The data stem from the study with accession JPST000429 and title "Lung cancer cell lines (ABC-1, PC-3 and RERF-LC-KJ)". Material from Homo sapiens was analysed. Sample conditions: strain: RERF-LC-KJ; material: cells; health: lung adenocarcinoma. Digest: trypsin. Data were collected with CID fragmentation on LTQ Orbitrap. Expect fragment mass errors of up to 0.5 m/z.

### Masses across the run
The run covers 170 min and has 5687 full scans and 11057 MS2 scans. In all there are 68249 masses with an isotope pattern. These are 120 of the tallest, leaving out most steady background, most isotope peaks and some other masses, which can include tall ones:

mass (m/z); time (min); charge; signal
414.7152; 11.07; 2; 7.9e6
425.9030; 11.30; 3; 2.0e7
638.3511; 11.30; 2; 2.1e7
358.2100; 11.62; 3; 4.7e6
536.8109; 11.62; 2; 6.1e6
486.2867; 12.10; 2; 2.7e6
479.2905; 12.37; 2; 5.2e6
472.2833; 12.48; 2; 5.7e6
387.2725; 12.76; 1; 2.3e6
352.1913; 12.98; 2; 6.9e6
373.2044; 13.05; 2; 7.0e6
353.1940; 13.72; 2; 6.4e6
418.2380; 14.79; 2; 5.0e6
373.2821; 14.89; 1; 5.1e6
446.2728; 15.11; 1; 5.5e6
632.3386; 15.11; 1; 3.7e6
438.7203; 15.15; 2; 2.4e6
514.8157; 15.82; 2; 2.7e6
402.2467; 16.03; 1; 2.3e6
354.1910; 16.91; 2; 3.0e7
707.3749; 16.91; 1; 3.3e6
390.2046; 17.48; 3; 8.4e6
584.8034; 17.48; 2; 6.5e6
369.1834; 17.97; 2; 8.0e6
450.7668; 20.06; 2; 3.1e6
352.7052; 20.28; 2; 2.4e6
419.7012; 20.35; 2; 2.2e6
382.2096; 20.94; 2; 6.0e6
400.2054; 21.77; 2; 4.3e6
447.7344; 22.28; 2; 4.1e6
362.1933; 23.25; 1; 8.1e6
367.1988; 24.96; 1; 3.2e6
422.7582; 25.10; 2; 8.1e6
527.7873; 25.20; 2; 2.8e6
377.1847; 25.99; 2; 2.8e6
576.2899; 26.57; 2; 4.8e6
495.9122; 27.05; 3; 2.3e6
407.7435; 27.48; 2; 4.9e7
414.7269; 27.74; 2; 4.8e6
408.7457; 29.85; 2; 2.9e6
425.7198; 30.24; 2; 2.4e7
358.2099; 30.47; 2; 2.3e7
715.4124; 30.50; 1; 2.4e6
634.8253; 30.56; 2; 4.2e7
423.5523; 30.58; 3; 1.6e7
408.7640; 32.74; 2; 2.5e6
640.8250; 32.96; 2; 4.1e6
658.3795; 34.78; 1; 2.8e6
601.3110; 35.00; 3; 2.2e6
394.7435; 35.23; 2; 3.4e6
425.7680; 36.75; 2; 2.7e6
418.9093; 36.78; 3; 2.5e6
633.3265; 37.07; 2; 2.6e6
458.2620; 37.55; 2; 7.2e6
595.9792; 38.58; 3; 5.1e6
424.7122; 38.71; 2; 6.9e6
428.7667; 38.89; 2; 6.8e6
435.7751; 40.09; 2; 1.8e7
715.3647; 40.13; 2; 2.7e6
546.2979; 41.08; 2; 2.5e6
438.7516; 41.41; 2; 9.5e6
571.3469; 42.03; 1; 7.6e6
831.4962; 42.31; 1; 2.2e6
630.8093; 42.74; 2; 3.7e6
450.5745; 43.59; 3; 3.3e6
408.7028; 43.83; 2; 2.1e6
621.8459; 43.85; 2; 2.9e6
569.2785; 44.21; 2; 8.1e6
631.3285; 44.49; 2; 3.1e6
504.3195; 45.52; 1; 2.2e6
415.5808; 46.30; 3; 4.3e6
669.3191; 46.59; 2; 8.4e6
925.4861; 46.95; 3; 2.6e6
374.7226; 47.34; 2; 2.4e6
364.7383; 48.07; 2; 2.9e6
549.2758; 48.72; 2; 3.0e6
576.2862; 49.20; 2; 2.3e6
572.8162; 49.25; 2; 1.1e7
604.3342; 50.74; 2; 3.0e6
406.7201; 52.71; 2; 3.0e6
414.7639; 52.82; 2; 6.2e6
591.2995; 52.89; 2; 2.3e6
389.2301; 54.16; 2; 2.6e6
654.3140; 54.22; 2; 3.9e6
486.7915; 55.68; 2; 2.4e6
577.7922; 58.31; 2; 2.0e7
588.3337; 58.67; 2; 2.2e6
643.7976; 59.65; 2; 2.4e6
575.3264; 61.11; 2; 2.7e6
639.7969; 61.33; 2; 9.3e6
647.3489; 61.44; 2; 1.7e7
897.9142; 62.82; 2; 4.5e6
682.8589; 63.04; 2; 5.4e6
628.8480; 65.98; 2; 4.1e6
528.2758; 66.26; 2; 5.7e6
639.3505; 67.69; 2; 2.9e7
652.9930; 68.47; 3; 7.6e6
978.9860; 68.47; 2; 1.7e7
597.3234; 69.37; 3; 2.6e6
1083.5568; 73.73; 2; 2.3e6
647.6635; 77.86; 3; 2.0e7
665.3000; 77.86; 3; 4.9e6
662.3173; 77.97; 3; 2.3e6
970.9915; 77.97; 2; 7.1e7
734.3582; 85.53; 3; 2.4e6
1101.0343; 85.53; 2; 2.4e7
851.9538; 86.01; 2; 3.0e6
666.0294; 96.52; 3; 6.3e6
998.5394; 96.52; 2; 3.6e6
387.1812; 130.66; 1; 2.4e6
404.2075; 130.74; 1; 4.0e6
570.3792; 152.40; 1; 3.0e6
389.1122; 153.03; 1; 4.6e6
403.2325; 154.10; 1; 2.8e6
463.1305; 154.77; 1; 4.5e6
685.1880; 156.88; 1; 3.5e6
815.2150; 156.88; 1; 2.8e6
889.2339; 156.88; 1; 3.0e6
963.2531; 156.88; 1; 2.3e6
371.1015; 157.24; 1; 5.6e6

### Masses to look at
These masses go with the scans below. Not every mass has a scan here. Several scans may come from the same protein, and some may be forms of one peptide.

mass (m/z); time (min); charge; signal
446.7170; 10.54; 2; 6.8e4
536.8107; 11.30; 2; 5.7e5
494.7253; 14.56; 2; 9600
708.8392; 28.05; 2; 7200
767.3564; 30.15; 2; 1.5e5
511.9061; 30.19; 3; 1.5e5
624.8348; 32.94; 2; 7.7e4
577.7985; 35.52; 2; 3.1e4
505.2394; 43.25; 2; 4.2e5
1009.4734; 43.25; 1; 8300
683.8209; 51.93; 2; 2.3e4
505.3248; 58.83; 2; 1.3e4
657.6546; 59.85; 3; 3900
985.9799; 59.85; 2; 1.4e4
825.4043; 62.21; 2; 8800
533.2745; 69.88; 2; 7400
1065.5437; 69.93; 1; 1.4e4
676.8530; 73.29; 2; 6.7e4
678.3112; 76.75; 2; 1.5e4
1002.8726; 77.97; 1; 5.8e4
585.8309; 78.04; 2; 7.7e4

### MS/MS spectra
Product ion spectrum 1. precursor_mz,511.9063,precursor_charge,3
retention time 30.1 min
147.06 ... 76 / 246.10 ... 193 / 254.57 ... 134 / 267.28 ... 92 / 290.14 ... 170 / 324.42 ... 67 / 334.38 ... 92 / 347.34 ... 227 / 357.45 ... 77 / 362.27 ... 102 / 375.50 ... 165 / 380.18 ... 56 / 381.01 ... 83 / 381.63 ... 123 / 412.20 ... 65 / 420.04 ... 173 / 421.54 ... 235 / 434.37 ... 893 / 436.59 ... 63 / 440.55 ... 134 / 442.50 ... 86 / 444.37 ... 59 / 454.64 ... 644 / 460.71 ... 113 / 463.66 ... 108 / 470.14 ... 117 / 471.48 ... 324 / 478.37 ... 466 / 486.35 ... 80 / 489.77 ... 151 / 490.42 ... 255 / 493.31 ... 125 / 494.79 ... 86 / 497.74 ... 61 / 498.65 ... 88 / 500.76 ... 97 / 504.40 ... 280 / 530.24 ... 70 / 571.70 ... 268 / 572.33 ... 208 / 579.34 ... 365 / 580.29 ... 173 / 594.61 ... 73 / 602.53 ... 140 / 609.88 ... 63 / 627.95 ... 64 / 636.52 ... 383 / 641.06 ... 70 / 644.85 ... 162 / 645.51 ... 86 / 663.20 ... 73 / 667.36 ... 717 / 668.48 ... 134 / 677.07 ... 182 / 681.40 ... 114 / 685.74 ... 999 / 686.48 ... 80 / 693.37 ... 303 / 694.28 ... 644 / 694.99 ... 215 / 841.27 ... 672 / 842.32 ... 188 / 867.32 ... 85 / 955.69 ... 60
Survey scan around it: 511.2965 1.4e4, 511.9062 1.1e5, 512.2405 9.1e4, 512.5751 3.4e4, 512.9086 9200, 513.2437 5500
Assigned peaks: 147.06 y1; 246.10 y2; 375.50 y3; 504.40 y4; 667.36 y5; 334.38 y5(2+); 841.27 y6; 421.54 y6(2+); 955.69 y7; 478.37 y7(2+); 267.28 b2; 380.18 b3; 254.57 b4(2+); 579.34 b5; 290.14 b5(2+); 693.37 b6; 347.34 b6(2+); 867.32 b7; 434.37 b7(2+); 644.85 b10(2+); 694.28 b11(2+); 486.35 y4-18; 412.20 y6-18(2+); 362.27 b3-18; 668.48 y5 iso1; 842.32 y6 iso1
Candidate: HELQANC[+71.0371]YEEVK - probable
Source protein: Cofilin-1 (CFL1, P23528)

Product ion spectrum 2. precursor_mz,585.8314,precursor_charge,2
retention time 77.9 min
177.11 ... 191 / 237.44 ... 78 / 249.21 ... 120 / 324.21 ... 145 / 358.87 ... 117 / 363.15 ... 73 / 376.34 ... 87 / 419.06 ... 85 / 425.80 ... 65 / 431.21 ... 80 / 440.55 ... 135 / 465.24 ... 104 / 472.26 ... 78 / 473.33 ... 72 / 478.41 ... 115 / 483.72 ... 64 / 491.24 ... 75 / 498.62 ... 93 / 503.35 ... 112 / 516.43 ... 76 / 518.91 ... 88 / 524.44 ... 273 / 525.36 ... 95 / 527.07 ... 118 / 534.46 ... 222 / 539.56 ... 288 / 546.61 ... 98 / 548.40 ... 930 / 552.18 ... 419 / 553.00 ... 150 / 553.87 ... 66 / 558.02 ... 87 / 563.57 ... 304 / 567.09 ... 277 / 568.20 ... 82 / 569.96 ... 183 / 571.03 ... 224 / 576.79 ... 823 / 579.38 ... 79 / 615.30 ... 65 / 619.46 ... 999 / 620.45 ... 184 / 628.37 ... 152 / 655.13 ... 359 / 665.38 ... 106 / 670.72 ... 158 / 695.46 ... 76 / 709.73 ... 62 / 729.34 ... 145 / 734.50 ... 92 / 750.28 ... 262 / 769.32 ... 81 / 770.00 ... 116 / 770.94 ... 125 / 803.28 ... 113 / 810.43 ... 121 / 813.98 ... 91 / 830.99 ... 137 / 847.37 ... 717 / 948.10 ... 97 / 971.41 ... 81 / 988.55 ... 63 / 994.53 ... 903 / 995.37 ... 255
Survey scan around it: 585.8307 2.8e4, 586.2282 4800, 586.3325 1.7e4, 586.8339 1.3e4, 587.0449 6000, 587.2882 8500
Assigned peaks: 177.11 y2; 324.21 y3; 552.18 y5; 665.38 y6; 619.46 b6; 734.50 b7; 847.37 b8; 994.53 b9; 548.40 b10(2+); 431.21 b4-18; 576.79 parent-18(2+); 553.00 y5 iso1; 620.45 b6 iso1; 995.37 b9 iso1
Candidate: VHLVGIDIFTG - secure
Source protein: Eukaryotic translation initiation factor 5A-1 (EIF5A, P63241) (or a close relative)

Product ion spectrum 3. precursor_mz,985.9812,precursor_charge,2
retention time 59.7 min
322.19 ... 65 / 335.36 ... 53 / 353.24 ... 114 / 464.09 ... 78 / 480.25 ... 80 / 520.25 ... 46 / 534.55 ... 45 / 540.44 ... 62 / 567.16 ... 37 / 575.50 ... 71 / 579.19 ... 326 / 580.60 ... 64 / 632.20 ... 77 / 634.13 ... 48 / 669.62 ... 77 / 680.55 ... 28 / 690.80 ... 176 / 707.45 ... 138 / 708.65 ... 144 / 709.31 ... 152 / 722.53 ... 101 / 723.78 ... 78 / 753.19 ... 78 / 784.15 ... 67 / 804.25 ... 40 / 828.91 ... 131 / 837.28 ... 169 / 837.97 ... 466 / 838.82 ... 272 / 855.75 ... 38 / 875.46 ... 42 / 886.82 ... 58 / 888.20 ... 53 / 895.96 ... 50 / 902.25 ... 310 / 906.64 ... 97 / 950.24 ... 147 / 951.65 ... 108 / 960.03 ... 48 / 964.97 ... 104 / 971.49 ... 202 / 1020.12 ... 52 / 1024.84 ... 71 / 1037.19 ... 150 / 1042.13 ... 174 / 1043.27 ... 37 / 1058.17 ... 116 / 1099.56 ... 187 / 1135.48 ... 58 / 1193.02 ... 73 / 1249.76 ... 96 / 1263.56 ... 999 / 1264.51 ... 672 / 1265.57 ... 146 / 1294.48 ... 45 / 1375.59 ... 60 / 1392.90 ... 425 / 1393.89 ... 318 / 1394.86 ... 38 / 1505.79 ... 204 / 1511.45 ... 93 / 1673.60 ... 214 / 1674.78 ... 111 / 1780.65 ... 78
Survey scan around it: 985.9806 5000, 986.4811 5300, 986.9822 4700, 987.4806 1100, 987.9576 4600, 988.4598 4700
Assigned peaks: 722.53 y7; 837.28 y8; 950.24 y9; 1037.19 y10; 1263.56 y12; 632.20 y12(2+); 1392.90 y13; 1505.79 y14; 753.19 y14(2+); 1673.60 y16; 902.25 y17(2+); 579.19 b6; 1375.59 y13-17; 1264.51 y12 iso1; 1393.89 y13 iso1; 1674.78 y16 iso1
Candidate: APEPALEPESLDFSGAGQR - secure
Source protein: Neuropeptide W (NPW, Q8N729)

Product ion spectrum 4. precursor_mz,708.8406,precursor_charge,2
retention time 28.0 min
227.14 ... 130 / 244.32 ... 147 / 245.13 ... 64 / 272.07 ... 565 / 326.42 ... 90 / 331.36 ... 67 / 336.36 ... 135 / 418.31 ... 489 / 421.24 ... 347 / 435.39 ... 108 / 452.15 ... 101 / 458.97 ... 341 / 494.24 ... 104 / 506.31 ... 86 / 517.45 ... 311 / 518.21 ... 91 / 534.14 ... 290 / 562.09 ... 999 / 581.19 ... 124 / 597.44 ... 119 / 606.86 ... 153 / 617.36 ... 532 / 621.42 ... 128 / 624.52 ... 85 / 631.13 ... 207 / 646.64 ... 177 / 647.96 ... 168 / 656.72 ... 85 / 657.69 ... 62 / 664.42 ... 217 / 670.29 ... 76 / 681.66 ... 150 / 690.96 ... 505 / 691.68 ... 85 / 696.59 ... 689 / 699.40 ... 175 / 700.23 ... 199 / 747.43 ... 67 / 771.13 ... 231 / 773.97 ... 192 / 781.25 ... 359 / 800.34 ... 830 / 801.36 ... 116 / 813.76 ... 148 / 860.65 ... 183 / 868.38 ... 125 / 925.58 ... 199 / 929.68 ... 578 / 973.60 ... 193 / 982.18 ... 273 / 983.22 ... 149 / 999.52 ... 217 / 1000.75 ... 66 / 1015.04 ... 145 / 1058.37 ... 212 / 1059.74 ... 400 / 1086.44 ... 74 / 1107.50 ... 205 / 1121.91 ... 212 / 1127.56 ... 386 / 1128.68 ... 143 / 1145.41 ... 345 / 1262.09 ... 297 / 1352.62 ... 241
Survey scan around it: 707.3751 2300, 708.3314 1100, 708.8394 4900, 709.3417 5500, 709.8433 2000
Assigned peaks: 418.31 y4; 699.40 y7; 800.34 y8; 929.68 y9; 1058.37 y10; 1145.41 y11; 272.07 b2; 617.36 b5; 999.52 b9; 1086.44 b10; 868.38 b8-18; 244.32 a2; 801.36 y8 iso1
Candidate: PC[+71.0371]SEETPAISPSK - probable
Source protein: a variant or close relative of Deoxyuridine 5'-triphosphate nucleotidohydrolase, mitochondrial (DUT, P33316)

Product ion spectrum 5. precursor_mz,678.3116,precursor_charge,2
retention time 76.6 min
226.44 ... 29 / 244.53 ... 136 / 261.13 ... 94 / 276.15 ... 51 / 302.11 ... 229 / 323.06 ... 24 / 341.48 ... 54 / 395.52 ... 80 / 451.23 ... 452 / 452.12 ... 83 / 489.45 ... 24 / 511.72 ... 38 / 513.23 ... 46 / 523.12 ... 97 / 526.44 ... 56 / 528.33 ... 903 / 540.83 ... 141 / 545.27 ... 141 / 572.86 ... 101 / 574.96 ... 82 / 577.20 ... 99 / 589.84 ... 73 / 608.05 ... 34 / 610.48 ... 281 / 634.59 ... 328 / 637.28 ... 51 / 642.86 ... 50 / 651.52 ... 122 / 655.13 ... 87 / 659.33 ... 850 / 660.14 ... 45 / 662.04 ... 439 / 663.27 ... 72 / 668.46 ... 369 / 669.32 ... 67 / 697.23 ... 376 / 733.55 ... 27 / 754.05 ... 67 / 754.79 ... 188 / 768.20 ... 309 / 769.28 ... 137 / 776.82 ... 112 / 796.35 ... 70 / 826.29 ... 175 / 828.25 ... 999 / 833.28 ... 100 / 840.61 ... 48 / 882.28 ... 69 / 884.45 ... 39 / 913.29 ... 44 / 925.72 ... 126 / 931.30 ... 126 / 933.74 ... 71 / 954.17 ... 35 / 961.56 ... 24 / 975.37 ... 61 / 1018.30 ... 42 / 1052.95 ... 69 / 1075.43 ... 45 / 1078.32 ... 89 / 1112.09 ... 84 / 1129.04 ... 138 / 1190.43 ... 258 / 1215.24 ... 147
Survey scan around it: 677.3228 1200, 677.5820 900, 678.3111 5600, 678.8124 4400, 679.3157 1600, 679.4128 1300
Assigned peaks: 523.12 y5; 697.23 y6; 828.25 y7; 975.37 y8; 528.33 b5; 659.33 b6; 833.28 b7; 961.56 b8; 1075.43 b10; 1190.43 b11; 660.14 b6 iso1
Candidate: IIPGFMC[+71.0371]QGGDF - probable
Source protein: Peptidyl-prolyl cis-trans isomerase A (PPIA, P62937) (or a close relative)

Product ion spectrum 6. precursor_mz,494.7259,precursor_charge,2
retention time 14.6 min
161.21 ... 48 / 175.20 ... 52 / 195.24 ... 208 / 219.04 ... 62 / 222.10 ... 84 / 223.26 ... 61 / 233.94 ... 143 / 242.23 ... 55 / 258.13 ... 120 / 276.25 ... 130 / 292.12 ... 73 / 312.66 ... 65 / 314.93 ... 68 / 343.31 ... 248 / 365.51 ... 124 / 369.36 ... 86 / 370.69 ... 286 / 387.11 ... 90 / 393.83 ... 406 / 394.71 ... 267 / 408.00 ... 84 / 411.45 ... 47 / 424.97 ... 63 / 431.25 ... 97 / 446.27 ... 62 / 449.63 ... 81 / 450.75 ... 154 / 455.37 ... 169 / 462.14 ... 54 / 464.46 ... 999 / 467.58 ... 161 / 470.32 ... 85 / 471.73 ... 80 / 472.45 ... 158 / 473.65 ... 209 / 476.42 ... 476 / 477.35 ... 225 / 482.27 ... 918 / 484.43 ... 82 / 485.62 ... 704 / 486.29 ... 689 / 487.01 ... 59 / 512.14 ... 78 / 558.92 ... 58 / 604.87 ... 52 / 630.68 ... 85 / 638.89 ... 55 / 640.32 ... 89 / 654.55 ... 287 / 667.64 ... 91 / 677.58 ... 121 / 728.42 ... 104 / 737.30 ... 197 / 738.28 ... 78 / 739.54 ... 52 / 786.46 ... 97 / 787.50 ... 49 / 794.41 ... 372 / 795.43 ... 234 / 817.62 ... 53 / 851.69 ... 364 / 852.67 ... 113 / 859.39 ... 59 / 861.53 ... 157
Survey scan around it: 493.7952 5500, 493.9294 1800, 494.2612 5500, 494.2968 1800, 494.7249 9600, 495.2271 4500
Assigned peaks: 175.20 y1; 737.30 y5; 369.36 y5(2+); 794.41 y6; 851.69 y7; 195.24 b2; 640.32 y4 or b6; 485.62 parent-18(2+); 738.28 y5 iso1; 795.43 y6 iso1; 852.67 y7 iso1
Candidate: HGGPQYC[+71.0371]R - probable
Source protein: Prostaglandin E synthase (PTGES, O14684)

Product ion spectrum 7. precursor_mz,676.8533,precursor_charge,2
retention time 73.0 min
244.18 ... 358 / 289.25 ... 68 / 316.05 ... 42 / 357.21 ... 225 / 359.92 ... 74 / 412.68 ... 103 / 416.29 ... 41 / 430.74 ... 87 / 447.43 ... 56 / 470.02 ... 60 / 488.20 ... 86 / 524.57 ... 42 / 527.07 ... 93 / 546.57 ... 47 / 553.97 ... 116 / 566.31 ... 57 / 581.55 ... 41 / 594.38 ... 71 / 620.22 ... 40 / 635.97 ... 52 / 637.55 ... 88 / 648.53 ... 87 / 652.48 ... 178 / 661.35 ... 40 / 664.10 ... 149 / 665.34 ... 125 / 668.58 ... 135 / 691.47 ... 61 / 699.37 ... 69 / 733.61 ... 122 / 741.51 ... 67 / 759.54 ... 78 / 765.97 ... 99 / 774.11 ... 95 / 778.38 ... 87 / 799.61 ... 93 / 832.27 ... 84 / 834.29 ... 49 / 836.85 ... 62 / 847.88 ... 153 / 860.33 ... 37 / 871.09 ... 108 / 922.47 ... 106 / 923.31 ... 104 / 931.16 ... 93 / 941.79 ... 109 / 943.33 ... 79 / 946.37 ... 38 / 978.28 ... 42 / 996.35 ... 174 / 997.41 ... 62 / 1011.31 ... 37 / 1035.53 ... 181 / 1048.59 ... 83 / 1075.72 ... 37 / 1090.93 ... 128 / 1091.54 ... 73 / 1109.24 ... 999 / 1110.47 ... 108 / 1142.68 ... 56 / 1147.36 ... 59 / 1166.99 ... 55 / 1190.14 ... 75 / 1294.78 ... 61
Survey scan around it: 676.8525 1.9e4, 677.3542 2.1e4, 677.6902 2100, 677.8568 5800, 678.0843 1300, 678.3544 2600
Assigned peaks: 244.18 y2; 357.21 y3; 488.20 y4; 922.47 y8; 1035.53 y9; 594.38 b5; 665.34 b6; 996.35 b9; 741.51 y7-18; 1091.54 b10-18; 566.31 a5; 997.41 b9 iso1
Candidate: SVMLYAAEMIPK - secure
Source protein: Signal recognition particle 19 kDa protein (SRP19, P09132)

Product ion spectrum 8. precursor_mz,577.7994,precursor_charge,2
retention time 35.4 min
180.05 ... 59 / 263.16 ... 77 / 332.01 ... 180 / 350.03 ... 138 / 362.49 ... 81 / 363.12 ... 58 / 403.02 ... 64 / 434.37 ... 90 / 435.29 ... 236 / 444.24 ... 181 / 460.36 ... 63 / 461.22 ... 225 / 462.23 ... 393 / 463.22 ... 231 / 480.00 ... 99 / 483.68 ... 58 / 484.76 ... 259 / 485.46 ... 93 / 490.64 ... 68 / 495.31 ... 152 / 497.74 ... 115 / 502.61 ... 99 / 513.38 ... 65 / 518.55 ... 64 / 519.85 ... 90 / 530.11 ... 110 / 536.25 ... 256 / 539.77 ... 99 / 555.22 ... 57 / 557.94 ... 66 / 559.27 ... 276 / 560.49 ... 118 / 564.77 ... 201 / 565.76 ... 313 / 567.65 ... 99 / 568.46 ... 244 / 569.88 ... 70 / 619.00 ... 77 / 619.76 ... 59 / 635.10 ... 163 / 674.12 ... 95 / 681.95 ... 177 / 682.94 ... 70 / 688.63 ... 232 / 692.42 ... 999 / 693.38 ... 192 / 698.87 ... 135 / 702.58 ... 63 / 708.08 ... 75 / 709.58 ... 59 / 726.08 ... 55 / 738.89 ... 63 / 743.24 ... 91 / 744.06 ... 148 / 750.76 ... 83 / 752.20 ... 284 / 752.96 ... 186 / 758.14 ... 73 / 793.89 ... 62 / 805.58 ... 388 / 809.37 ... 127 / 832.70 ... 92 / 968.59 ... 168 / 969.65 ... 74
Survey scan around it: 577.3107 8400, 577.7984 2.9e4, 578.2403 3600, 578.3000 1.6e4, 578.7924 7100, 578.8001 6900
Assigned peaks: 536.25 y4; 635.10 y5; 692.42 y6; 805.58 y7; 968.59 y8; 484.76 y8(2+); 350.03 b3; 332.01 b3-18; 435.29 a4; 693.38 y6 iso1; 969.65 y8 iso1
Candidate: VSYIGVC[+71.0371]QSK - probable
Source protein: OCIA domain-containing protein 2 (OCIAD2, Q56VL3)

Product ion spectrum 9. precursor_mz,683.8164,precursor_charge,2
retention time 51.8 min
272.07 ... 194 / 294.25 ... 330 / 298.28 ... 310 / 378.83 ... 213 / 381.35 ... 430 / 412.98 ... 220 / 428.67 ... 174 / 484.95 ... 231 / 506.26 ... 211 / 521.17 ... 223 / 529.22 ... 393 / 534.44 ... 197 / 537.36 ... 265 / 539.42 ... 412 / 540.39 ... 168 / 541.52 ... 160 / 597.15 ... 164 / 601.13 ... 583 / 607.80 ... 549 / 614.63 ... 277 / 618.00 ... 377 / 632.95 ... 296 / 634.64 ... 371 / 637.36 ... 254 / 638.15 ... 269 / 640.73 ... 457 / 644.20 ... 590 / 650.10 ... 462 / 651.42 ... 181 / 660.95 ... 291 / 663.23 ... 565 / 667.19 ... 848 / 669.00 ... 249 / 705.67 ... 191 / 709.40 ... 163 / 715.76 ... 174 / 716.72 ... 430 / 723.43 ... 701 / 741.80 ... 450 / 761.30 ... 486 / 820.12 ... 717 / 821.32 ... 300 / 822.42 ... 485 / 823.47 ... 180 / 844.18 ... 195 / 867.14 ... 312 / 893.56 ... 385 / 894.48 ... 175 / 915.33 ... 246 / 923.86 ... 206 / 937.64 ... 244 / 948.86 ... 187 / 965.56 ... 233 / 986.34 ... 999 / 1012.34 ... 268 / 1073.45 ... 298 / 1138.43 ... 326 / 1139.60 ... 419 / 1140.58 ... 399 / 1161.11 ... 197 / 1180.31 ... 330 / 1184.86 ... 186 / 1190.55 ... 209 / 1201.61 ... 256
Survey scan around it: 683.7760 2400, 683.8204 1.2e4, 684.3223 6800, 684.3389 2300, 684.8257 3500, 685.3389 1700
Assigned peaks: 294.25 y2; 381.35 y3; 539.42 y5; 723.43 y7; 1012.34 y9; 1140.58 y10; 529.22 b4; 644.20 b5; 915.33 b8; 1073.45 b10; 1201.61 b11; 540.39 y5 iso1
Candidate: LLQC[+71.0371]DPSSASQF - probable
Source protein: Hippocalcin-like protein 1 (HPCAL1, P37235) (or a close relative)

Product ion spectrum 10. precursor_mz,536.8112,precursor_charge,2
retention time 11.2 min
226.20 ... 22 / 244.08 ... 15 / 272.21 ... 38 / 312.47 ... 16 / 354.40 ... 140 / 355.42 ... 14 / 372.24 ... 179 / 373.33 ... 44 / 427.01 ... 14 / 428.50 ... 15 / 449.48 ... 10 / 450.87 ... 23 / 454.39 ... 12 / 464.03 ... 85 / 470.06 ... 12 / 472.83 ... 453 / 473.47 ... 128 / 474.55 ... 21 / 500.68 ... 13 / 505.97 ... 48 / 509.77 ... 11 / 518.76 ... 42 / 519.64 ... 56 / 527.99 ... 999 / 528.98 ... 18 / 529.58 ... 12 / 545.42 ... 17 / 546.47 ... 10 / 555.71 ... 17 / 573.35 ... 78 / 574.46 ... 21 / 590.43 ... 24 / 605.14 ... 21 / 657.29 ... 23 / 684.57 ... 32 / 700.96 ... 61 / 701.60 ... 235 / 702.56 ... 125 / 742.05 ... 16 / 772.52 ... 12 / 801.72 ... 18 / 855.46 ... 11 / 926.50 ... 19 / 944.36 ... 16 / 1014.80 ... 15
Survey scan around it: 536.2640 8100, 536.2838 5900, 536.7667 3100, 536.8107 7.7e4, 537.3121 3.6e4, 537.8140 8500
Assigned peaks: 701.60 y6; 472.83 y9(2+); 372.24 b4; 226.20 y2-18; 684.57 y6-17; 354.40 b4-18; 464.03 b9(2+) or y9-18(2+); 527.99 parent-18(2+); 355.42 b4-18 iso1; 373.33 b4 iso1; 702.56 y6 iso1
Candidate: QATARTVTPK - favoured or KLEEQARAK - outside chance
Another sequence also explains some of the peaks.
Source protein: Growth/differentiation factor 5 (GDF5, P43026), if the peptide is right

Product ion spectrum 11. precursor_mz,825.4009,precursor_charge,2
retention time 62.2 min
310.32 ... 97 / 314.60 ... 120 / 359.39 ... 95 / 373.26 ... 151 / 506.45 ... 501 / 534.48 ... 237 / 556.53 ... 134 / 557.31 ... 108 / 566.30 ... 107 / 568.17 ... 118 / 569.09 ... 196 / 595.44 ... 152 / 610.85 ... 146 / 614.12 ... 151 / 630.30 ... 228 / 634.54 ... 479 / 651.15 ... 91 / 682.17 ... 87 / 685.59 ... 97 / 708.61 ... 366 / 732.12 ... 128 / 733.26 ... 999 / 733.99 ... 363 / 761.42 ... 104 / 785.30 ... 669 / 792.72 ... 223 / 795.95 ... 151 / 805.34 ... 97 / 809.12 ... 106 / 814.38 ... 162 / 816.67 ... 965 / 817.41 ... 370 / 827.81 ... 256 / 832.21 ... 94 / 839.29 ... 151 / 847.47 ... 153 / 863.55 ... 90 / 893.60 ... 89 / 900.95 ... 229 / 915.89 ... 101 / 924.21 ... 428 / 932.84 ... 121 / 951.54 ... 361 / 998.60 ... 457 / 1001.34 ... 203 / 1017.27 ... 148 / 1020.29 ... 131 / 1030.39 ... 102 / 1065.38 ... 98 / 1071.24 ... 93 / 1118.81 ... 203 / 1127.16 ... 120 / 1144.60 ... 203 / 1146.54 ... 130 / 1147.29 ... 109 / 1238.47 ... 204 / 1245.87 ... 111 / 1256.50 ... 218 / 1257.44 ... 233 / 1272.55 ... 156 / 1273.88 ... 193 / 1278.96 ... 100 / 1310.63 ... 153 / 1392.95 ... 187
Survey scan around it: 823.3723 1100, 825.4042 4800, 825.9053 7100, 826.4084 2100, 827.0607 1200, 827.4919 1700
Assigned peaks: 359.39 y3; 506.45 y4; 634.54 y5; 733.26 y6; 1392.95 y12; 373.26 b3; 630.30 b6; 1144.60 b10; 998.60 b9-18; 816.67 parent-18(2+)
Candidate: QEDGSLC[+71.0371]LVQFPSR - probable
Source protein: Signal recognition particle 19 kDa protein (SRP19, P09132)

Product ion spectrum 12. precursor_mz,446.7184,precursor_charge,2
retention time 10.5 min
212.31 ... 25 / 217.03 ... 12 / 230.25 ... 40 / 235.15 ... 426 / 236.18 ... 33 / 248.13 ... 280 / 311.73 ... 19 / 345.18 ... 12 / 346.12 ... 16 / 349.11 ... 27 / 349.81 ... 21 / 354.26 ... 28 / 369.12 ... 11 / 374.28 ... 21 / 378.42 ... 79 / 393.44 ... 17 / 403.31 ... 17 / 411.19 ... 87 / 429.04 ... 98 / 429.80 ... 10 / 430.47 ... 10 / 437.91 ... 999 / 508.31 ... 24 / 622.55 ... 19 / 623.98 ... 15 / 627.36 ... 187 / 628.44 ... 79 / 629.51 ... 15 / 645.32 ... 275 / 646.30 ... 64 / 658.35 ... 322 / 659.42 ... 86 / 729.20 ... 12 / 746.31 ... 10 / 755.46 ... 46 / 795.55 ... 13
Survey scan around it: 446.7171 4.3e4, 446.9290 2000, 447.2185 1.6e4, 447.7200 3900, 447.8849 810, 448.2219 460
Assigned peaks: 248.13 y2; 658.35 y6; 755.46 y7; 378.42 y7(2+); 235.15 b2; 645.32 b6; 746.31 b7; 230.25 y2-18; 354.26 b3-18; 627.36 b6-18; 437.91 parent-18(2+); 628.44 b6-18 iso1; 646.30 b6 iso1; 659.42 y6 iso1
Candidate: HPHTGDTK - probable
Source protein: Death-associated protein 1 (DAP, P51397)

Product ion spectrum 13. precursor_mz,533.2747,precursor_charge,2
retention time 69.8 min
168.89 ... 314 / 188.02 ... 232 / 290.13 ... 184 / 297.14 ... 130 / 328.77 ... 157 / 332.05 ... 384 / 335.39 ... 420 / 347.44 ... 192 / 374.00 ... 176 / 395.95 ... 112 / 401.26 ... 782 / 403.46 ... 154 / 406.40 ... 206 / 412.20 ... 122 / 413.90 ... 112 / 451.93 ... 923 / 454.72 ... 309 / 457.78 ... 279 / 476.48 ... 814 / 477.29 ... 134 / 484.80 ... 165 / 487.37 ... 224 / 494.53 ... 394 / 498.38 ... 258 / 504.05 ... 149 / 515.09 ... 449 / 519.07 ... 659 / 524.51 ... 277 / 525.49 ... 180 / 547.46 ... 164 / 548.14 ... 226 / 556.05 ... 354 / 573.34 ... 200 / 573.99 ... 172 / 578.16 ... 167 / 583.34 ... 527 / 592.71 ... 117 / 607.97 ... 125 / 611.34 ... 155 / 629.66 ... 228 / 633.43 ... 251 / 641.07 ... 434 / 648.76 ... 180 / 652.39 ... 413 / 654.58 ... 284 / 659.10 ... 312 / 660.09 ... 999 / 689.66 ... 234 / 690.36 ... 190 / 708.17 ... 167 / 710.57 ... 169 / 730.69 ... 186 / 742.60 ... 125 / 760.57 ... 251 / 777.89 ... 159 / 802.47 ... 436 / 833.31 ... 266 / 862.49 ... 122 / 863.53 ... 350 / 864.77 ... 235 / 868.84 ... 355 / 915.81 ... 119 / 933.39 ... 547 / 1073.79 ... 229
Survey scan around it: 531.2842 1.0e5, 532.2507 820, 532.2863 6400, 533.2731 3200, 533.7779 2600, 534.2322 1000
Assigned peaks: 519.07 y5; 660.09 b7; 862.49 b9; 933.39 b10
Candidate: FTGAGILAMAN - secure
Source protein: Peptidyl-prolyl cis-trans isomerase-like 1 (PPIL1, Q9Y3C6)

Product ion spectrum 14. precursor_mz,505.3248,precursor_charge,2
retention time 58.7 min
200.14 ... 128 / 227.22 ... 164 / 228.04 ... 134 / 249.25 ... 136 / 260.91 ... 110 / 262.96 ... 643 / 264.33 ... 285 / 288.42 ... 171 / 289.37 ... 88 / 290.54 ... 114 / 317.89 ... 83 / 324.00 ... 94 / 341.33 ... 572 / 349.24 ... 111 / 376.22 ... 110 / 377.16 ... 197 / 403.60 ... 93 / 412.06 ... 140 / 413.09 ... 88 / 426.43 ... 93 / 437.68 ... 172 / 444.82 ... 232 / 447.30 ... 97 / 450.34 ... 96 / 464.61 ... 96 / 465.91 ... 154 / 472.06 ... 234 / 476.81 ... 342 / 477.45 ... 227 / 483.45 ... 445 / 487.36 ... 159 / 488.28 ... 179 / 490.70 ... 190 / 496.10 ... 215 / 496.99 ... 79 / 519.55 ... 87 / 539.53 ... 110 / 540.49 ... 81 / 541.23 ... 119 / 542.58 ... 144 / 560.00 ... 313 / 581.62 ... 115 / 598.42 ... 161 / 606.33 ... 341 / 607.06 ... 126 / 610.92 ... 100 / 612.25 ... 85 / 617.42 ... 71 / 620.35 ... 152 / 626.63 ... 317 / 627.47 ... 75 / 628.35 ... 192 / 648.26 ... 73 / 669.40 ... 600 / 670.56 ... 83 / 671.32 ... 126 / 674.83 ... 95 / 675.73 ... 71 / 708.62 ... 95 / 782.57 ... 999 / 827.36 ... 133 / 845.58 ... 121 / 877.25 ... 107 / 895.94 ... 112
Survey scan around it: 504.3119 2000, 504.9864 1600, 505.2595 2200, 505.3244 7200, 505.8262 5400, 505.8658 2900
Assigned peaks: 264.33 y5(2+); 598.42 y6; 669.40 y7; 782.57 y8; 341.33 b3; 483.45 b5; 620.35 b7-17; 845.58 b9-18; 200.14 a2; 670.56 y7 iso1
Candidate: NILAAPGILK - secure
Source protein: Dual specificity protein phosphatase 22 (DUSP22, Q9NRW4)

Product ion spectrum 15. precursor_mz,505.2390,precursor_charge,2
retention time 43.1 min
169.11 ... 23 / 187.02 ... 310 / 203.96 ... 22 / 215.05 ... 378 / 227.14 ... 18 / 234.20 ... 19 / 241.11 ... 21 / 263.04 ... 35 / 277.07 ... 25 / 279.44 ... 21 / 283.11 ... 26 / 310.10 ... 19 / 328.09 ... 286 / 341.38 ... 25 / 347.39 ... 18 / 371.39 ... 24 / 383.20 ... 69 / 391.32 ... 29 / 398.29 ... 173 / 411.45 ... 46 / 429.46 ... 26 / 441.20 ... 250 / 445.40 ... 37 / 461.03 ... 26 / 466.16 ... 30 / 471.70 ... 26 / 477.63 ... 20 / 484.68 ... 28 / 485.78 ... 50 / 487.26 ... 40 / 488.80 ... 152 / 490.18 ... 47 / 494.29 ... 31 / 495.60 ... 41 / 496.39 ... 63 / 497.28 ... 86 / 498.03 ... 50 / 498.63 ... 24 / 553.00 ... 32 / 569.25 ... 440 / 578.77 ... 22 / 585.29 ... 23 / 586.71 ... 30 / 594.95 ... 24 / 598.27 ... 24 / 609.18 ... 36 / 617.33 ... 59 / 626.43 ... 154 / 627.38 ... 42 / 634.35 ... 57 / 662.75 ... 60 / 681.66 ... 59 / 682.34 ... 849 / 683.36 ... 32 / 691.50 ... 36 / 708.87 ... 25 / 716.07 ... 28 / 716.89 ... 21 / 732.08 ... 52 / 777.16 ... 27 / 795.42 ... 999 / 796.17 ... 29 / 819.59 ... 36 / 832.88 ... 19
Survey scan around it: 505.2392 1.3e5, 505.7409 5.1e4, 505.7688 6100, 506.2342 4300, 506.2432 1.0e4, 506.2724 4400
Assigned peaks: 241.11 b2; 441.20 y3 or b4; 569.25 y4 or b5
Candidate: [Gln->pyro-Glu]-QEAEKM[Oxidation]FK - probable
Source protein: U2 small nuclear ribonucleoprotein A' (SNRPA1, P09661)

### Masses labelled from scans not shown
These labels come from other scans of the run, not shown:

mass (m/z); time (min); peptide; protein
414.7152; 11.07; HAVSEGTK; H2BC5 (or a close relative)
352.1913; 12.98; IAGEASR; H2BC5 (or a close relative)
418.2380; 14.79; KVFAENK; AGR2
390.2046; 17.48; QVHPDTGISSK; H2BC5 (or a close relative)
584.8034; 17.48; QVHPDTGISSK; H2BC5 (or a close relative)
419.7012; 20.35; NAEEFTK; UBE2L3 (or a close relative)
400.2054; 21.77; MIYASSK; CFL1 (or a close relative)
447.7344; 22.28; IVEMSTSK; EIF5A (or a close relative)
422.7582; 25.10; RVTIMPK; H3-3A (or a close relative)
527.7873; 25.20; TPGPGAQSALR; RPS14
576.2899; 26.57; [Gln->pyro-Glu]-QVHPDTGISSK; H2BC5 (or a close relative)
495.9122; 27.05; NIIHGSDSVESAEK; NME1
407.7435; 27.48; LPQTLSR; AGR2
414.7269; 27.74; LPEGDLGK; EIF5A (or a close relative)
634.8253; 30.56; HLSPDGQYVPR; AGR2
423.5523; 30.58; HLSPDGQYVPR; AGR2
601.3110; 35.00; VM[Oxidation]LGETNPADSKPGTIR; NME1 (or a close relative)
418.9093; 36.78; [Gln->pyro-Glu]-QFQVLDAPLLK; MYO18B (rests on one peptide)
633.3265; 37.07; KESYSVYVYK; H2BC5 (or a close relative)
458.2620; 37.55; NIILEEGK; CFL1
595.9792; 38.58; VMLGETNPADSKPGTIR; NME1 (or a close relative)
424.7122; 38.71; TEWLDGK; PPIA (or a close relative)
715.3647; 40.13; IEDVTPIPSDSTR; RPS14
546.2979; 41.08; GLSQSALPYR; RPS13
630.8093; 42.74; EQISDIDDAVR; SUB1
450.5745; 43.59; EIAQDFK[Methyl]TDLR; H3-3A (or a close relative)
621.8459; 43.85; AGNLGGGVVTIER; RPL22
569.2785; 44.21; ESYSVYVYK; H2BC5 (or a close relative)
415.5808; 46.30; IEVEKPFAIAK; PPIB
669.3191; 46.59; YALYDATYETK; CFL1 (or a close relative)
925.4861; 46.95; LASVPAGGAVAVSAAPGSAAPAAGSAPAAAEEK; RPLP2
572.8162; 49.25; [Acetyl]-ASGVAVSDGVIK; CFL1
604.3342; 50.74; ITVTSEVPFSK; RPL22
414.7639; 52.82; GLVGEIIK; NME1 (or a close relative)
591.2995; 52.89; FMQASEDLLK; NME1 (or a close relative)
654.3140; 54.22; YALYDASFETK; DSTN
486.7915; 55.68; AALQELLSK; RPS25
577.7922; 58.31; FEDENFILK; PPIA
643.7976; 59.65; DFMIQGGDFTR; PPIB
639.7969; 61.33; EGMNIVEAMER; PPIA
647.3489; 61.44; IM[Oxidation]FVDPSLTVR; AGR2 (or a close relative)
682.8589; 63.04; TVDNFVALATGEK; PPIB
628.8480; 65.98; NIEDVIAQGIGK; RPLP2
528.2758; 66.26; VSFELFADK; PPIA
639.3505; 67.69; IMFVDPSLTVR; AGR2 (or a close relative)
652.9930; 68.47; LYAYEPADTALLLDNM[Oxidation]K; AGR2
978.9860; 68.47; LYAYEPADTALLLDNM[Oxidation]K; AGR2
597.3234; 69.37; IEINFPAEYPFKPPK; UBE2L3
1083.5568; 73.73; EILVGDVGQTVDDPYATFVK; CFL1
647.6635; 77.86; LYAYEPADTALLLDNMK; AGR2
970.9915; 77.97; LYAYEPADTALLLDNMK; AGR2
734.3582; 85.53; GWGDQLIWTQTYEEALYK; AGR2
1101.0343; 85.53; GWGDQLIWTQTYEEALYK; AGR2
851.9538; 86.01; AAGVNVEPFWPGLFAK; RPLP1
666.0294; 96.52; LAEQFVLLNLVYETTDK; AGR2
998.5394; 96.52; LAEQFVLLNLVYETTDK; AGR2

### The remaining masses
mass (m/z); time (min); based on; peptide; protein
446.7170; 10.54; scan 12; HPHTGDTK; DAP
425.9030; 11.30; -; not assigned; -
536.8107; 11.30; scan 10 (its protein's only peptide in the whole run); QATARTVTPK (uncertain); GDF5, if the peptide is right (rests on one peptide)
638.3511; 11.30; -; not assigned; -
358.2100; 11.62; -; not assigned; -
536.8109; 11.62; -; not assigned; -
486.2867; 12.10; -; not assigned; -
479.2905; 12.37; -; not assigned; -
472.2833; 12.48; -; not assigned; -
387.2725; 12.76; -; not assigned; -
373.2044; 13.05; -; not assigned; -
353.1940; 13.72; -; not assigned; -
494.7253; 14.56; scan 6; HGGPQYC[+71.0371]R; PTGES
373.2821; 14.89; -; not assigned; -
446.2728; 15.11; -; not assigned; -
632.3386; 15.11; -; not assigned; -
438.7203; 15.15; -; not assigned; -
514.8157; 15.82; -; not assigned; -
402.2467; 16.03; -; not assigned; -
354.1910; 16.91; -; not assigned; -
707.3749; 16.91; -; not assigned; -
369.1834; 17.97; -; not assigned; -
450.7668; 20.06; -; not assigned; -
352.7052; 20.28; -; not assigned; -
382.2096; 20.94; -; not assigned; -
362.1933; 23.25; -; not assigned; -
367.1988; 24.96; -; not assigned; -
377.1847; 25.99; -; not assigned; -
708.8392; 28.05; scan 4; PC[+71.0371]SEETPAISPSK; a variant or close relative of DUT
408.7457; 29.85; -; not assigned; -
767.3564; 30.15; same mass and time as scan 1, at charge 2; HELQANC[+71.0371]YEEVK; CFL1
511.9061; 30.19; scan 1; HELQANC[+71.0371]YEEVK; CFL1
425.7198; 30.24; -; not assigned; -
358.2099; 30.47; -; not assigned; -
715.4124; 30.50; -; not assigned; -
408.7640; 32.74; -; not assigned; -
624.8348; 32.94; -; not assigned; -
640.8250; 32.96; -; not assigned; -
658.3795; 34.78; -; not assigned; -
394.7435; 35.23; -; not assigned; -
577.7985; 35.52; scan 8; VSYIGVC[+71.0371]QSK; OCIAD2
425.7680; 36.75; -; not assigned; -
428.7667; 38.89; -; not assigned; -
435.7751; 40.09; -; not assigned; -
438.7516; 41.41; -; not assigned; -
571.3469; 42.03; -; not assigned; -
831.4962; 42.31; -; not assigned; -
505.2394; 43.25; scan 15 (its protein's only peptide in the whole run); [Gln->pyro-Glu]-QEAEKM[Oxidation]FK; SNRPA1 (rests on one peptide)
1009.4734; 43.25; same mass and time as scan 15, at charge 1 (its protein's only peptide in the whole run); [Gln->pyro-Glu]-QEAEKM[Oxidation]FK; SNRPA1 (rests on one peptide)
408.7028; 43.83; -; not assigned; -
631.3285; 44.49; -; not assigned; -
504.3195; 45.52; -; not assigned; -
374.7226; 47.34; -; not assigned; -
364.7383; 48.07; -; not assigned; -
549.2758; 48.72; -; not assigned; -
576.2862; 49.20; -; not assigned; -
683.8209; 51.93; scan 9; LLQC[+71.0371]DPSSASQF; HPCAL1 (or a close relative)
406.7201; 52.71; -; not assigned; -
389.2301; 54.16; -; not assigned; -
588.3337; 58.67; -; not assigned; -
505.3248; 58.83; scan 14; NILAAPGILK; DUSP22
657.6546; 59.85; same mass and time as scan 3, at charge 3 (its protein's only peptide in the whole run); APEPALEPESLDFSGAGQR; NPW (rests on one peptide)
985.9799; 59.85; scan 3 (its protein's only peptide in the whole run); APEPALEPESLDFSGAGQR; NPW (rests on one peptide)
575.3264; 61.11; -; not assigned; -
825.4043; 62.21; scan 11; QEDGSLC[+71.0371]LVQFPSR; SRP19
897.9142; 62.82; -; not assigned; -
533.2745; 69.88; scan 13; FTGAGILAMAN; PPIL1
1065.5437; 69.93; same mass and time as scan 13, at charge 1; FTGAGILAMAN; PPIL1
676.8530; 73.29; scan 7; SVMLYAAEMIPK; SRP19
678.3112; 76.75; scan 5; IIPGFMC[+71.0371]QGGDF; PPIA (or a close relative)
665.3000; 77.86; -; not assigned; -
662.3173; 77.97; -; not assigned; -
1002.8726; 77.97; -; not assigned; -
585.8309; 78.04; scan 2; VHLVGIDIFTG; EIF5A (or a close relative)
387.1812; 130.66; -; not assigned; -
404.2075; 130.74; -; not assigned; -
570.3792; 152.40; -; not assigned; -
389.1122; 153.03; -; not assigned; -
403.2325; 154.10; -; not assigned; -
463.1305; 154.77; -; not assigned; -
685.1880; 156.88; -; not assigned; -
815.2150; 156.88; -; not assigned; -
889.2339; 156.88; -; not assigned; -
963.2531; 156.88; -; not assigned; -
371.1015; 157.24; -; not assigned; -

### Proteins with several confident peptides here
- Scans 7 and 11: 2 peptides of Signal recognition particle 19 kDa protein (SRP19, P09132). These scans cover residues 88-101 and 103-114 of its 144 residues.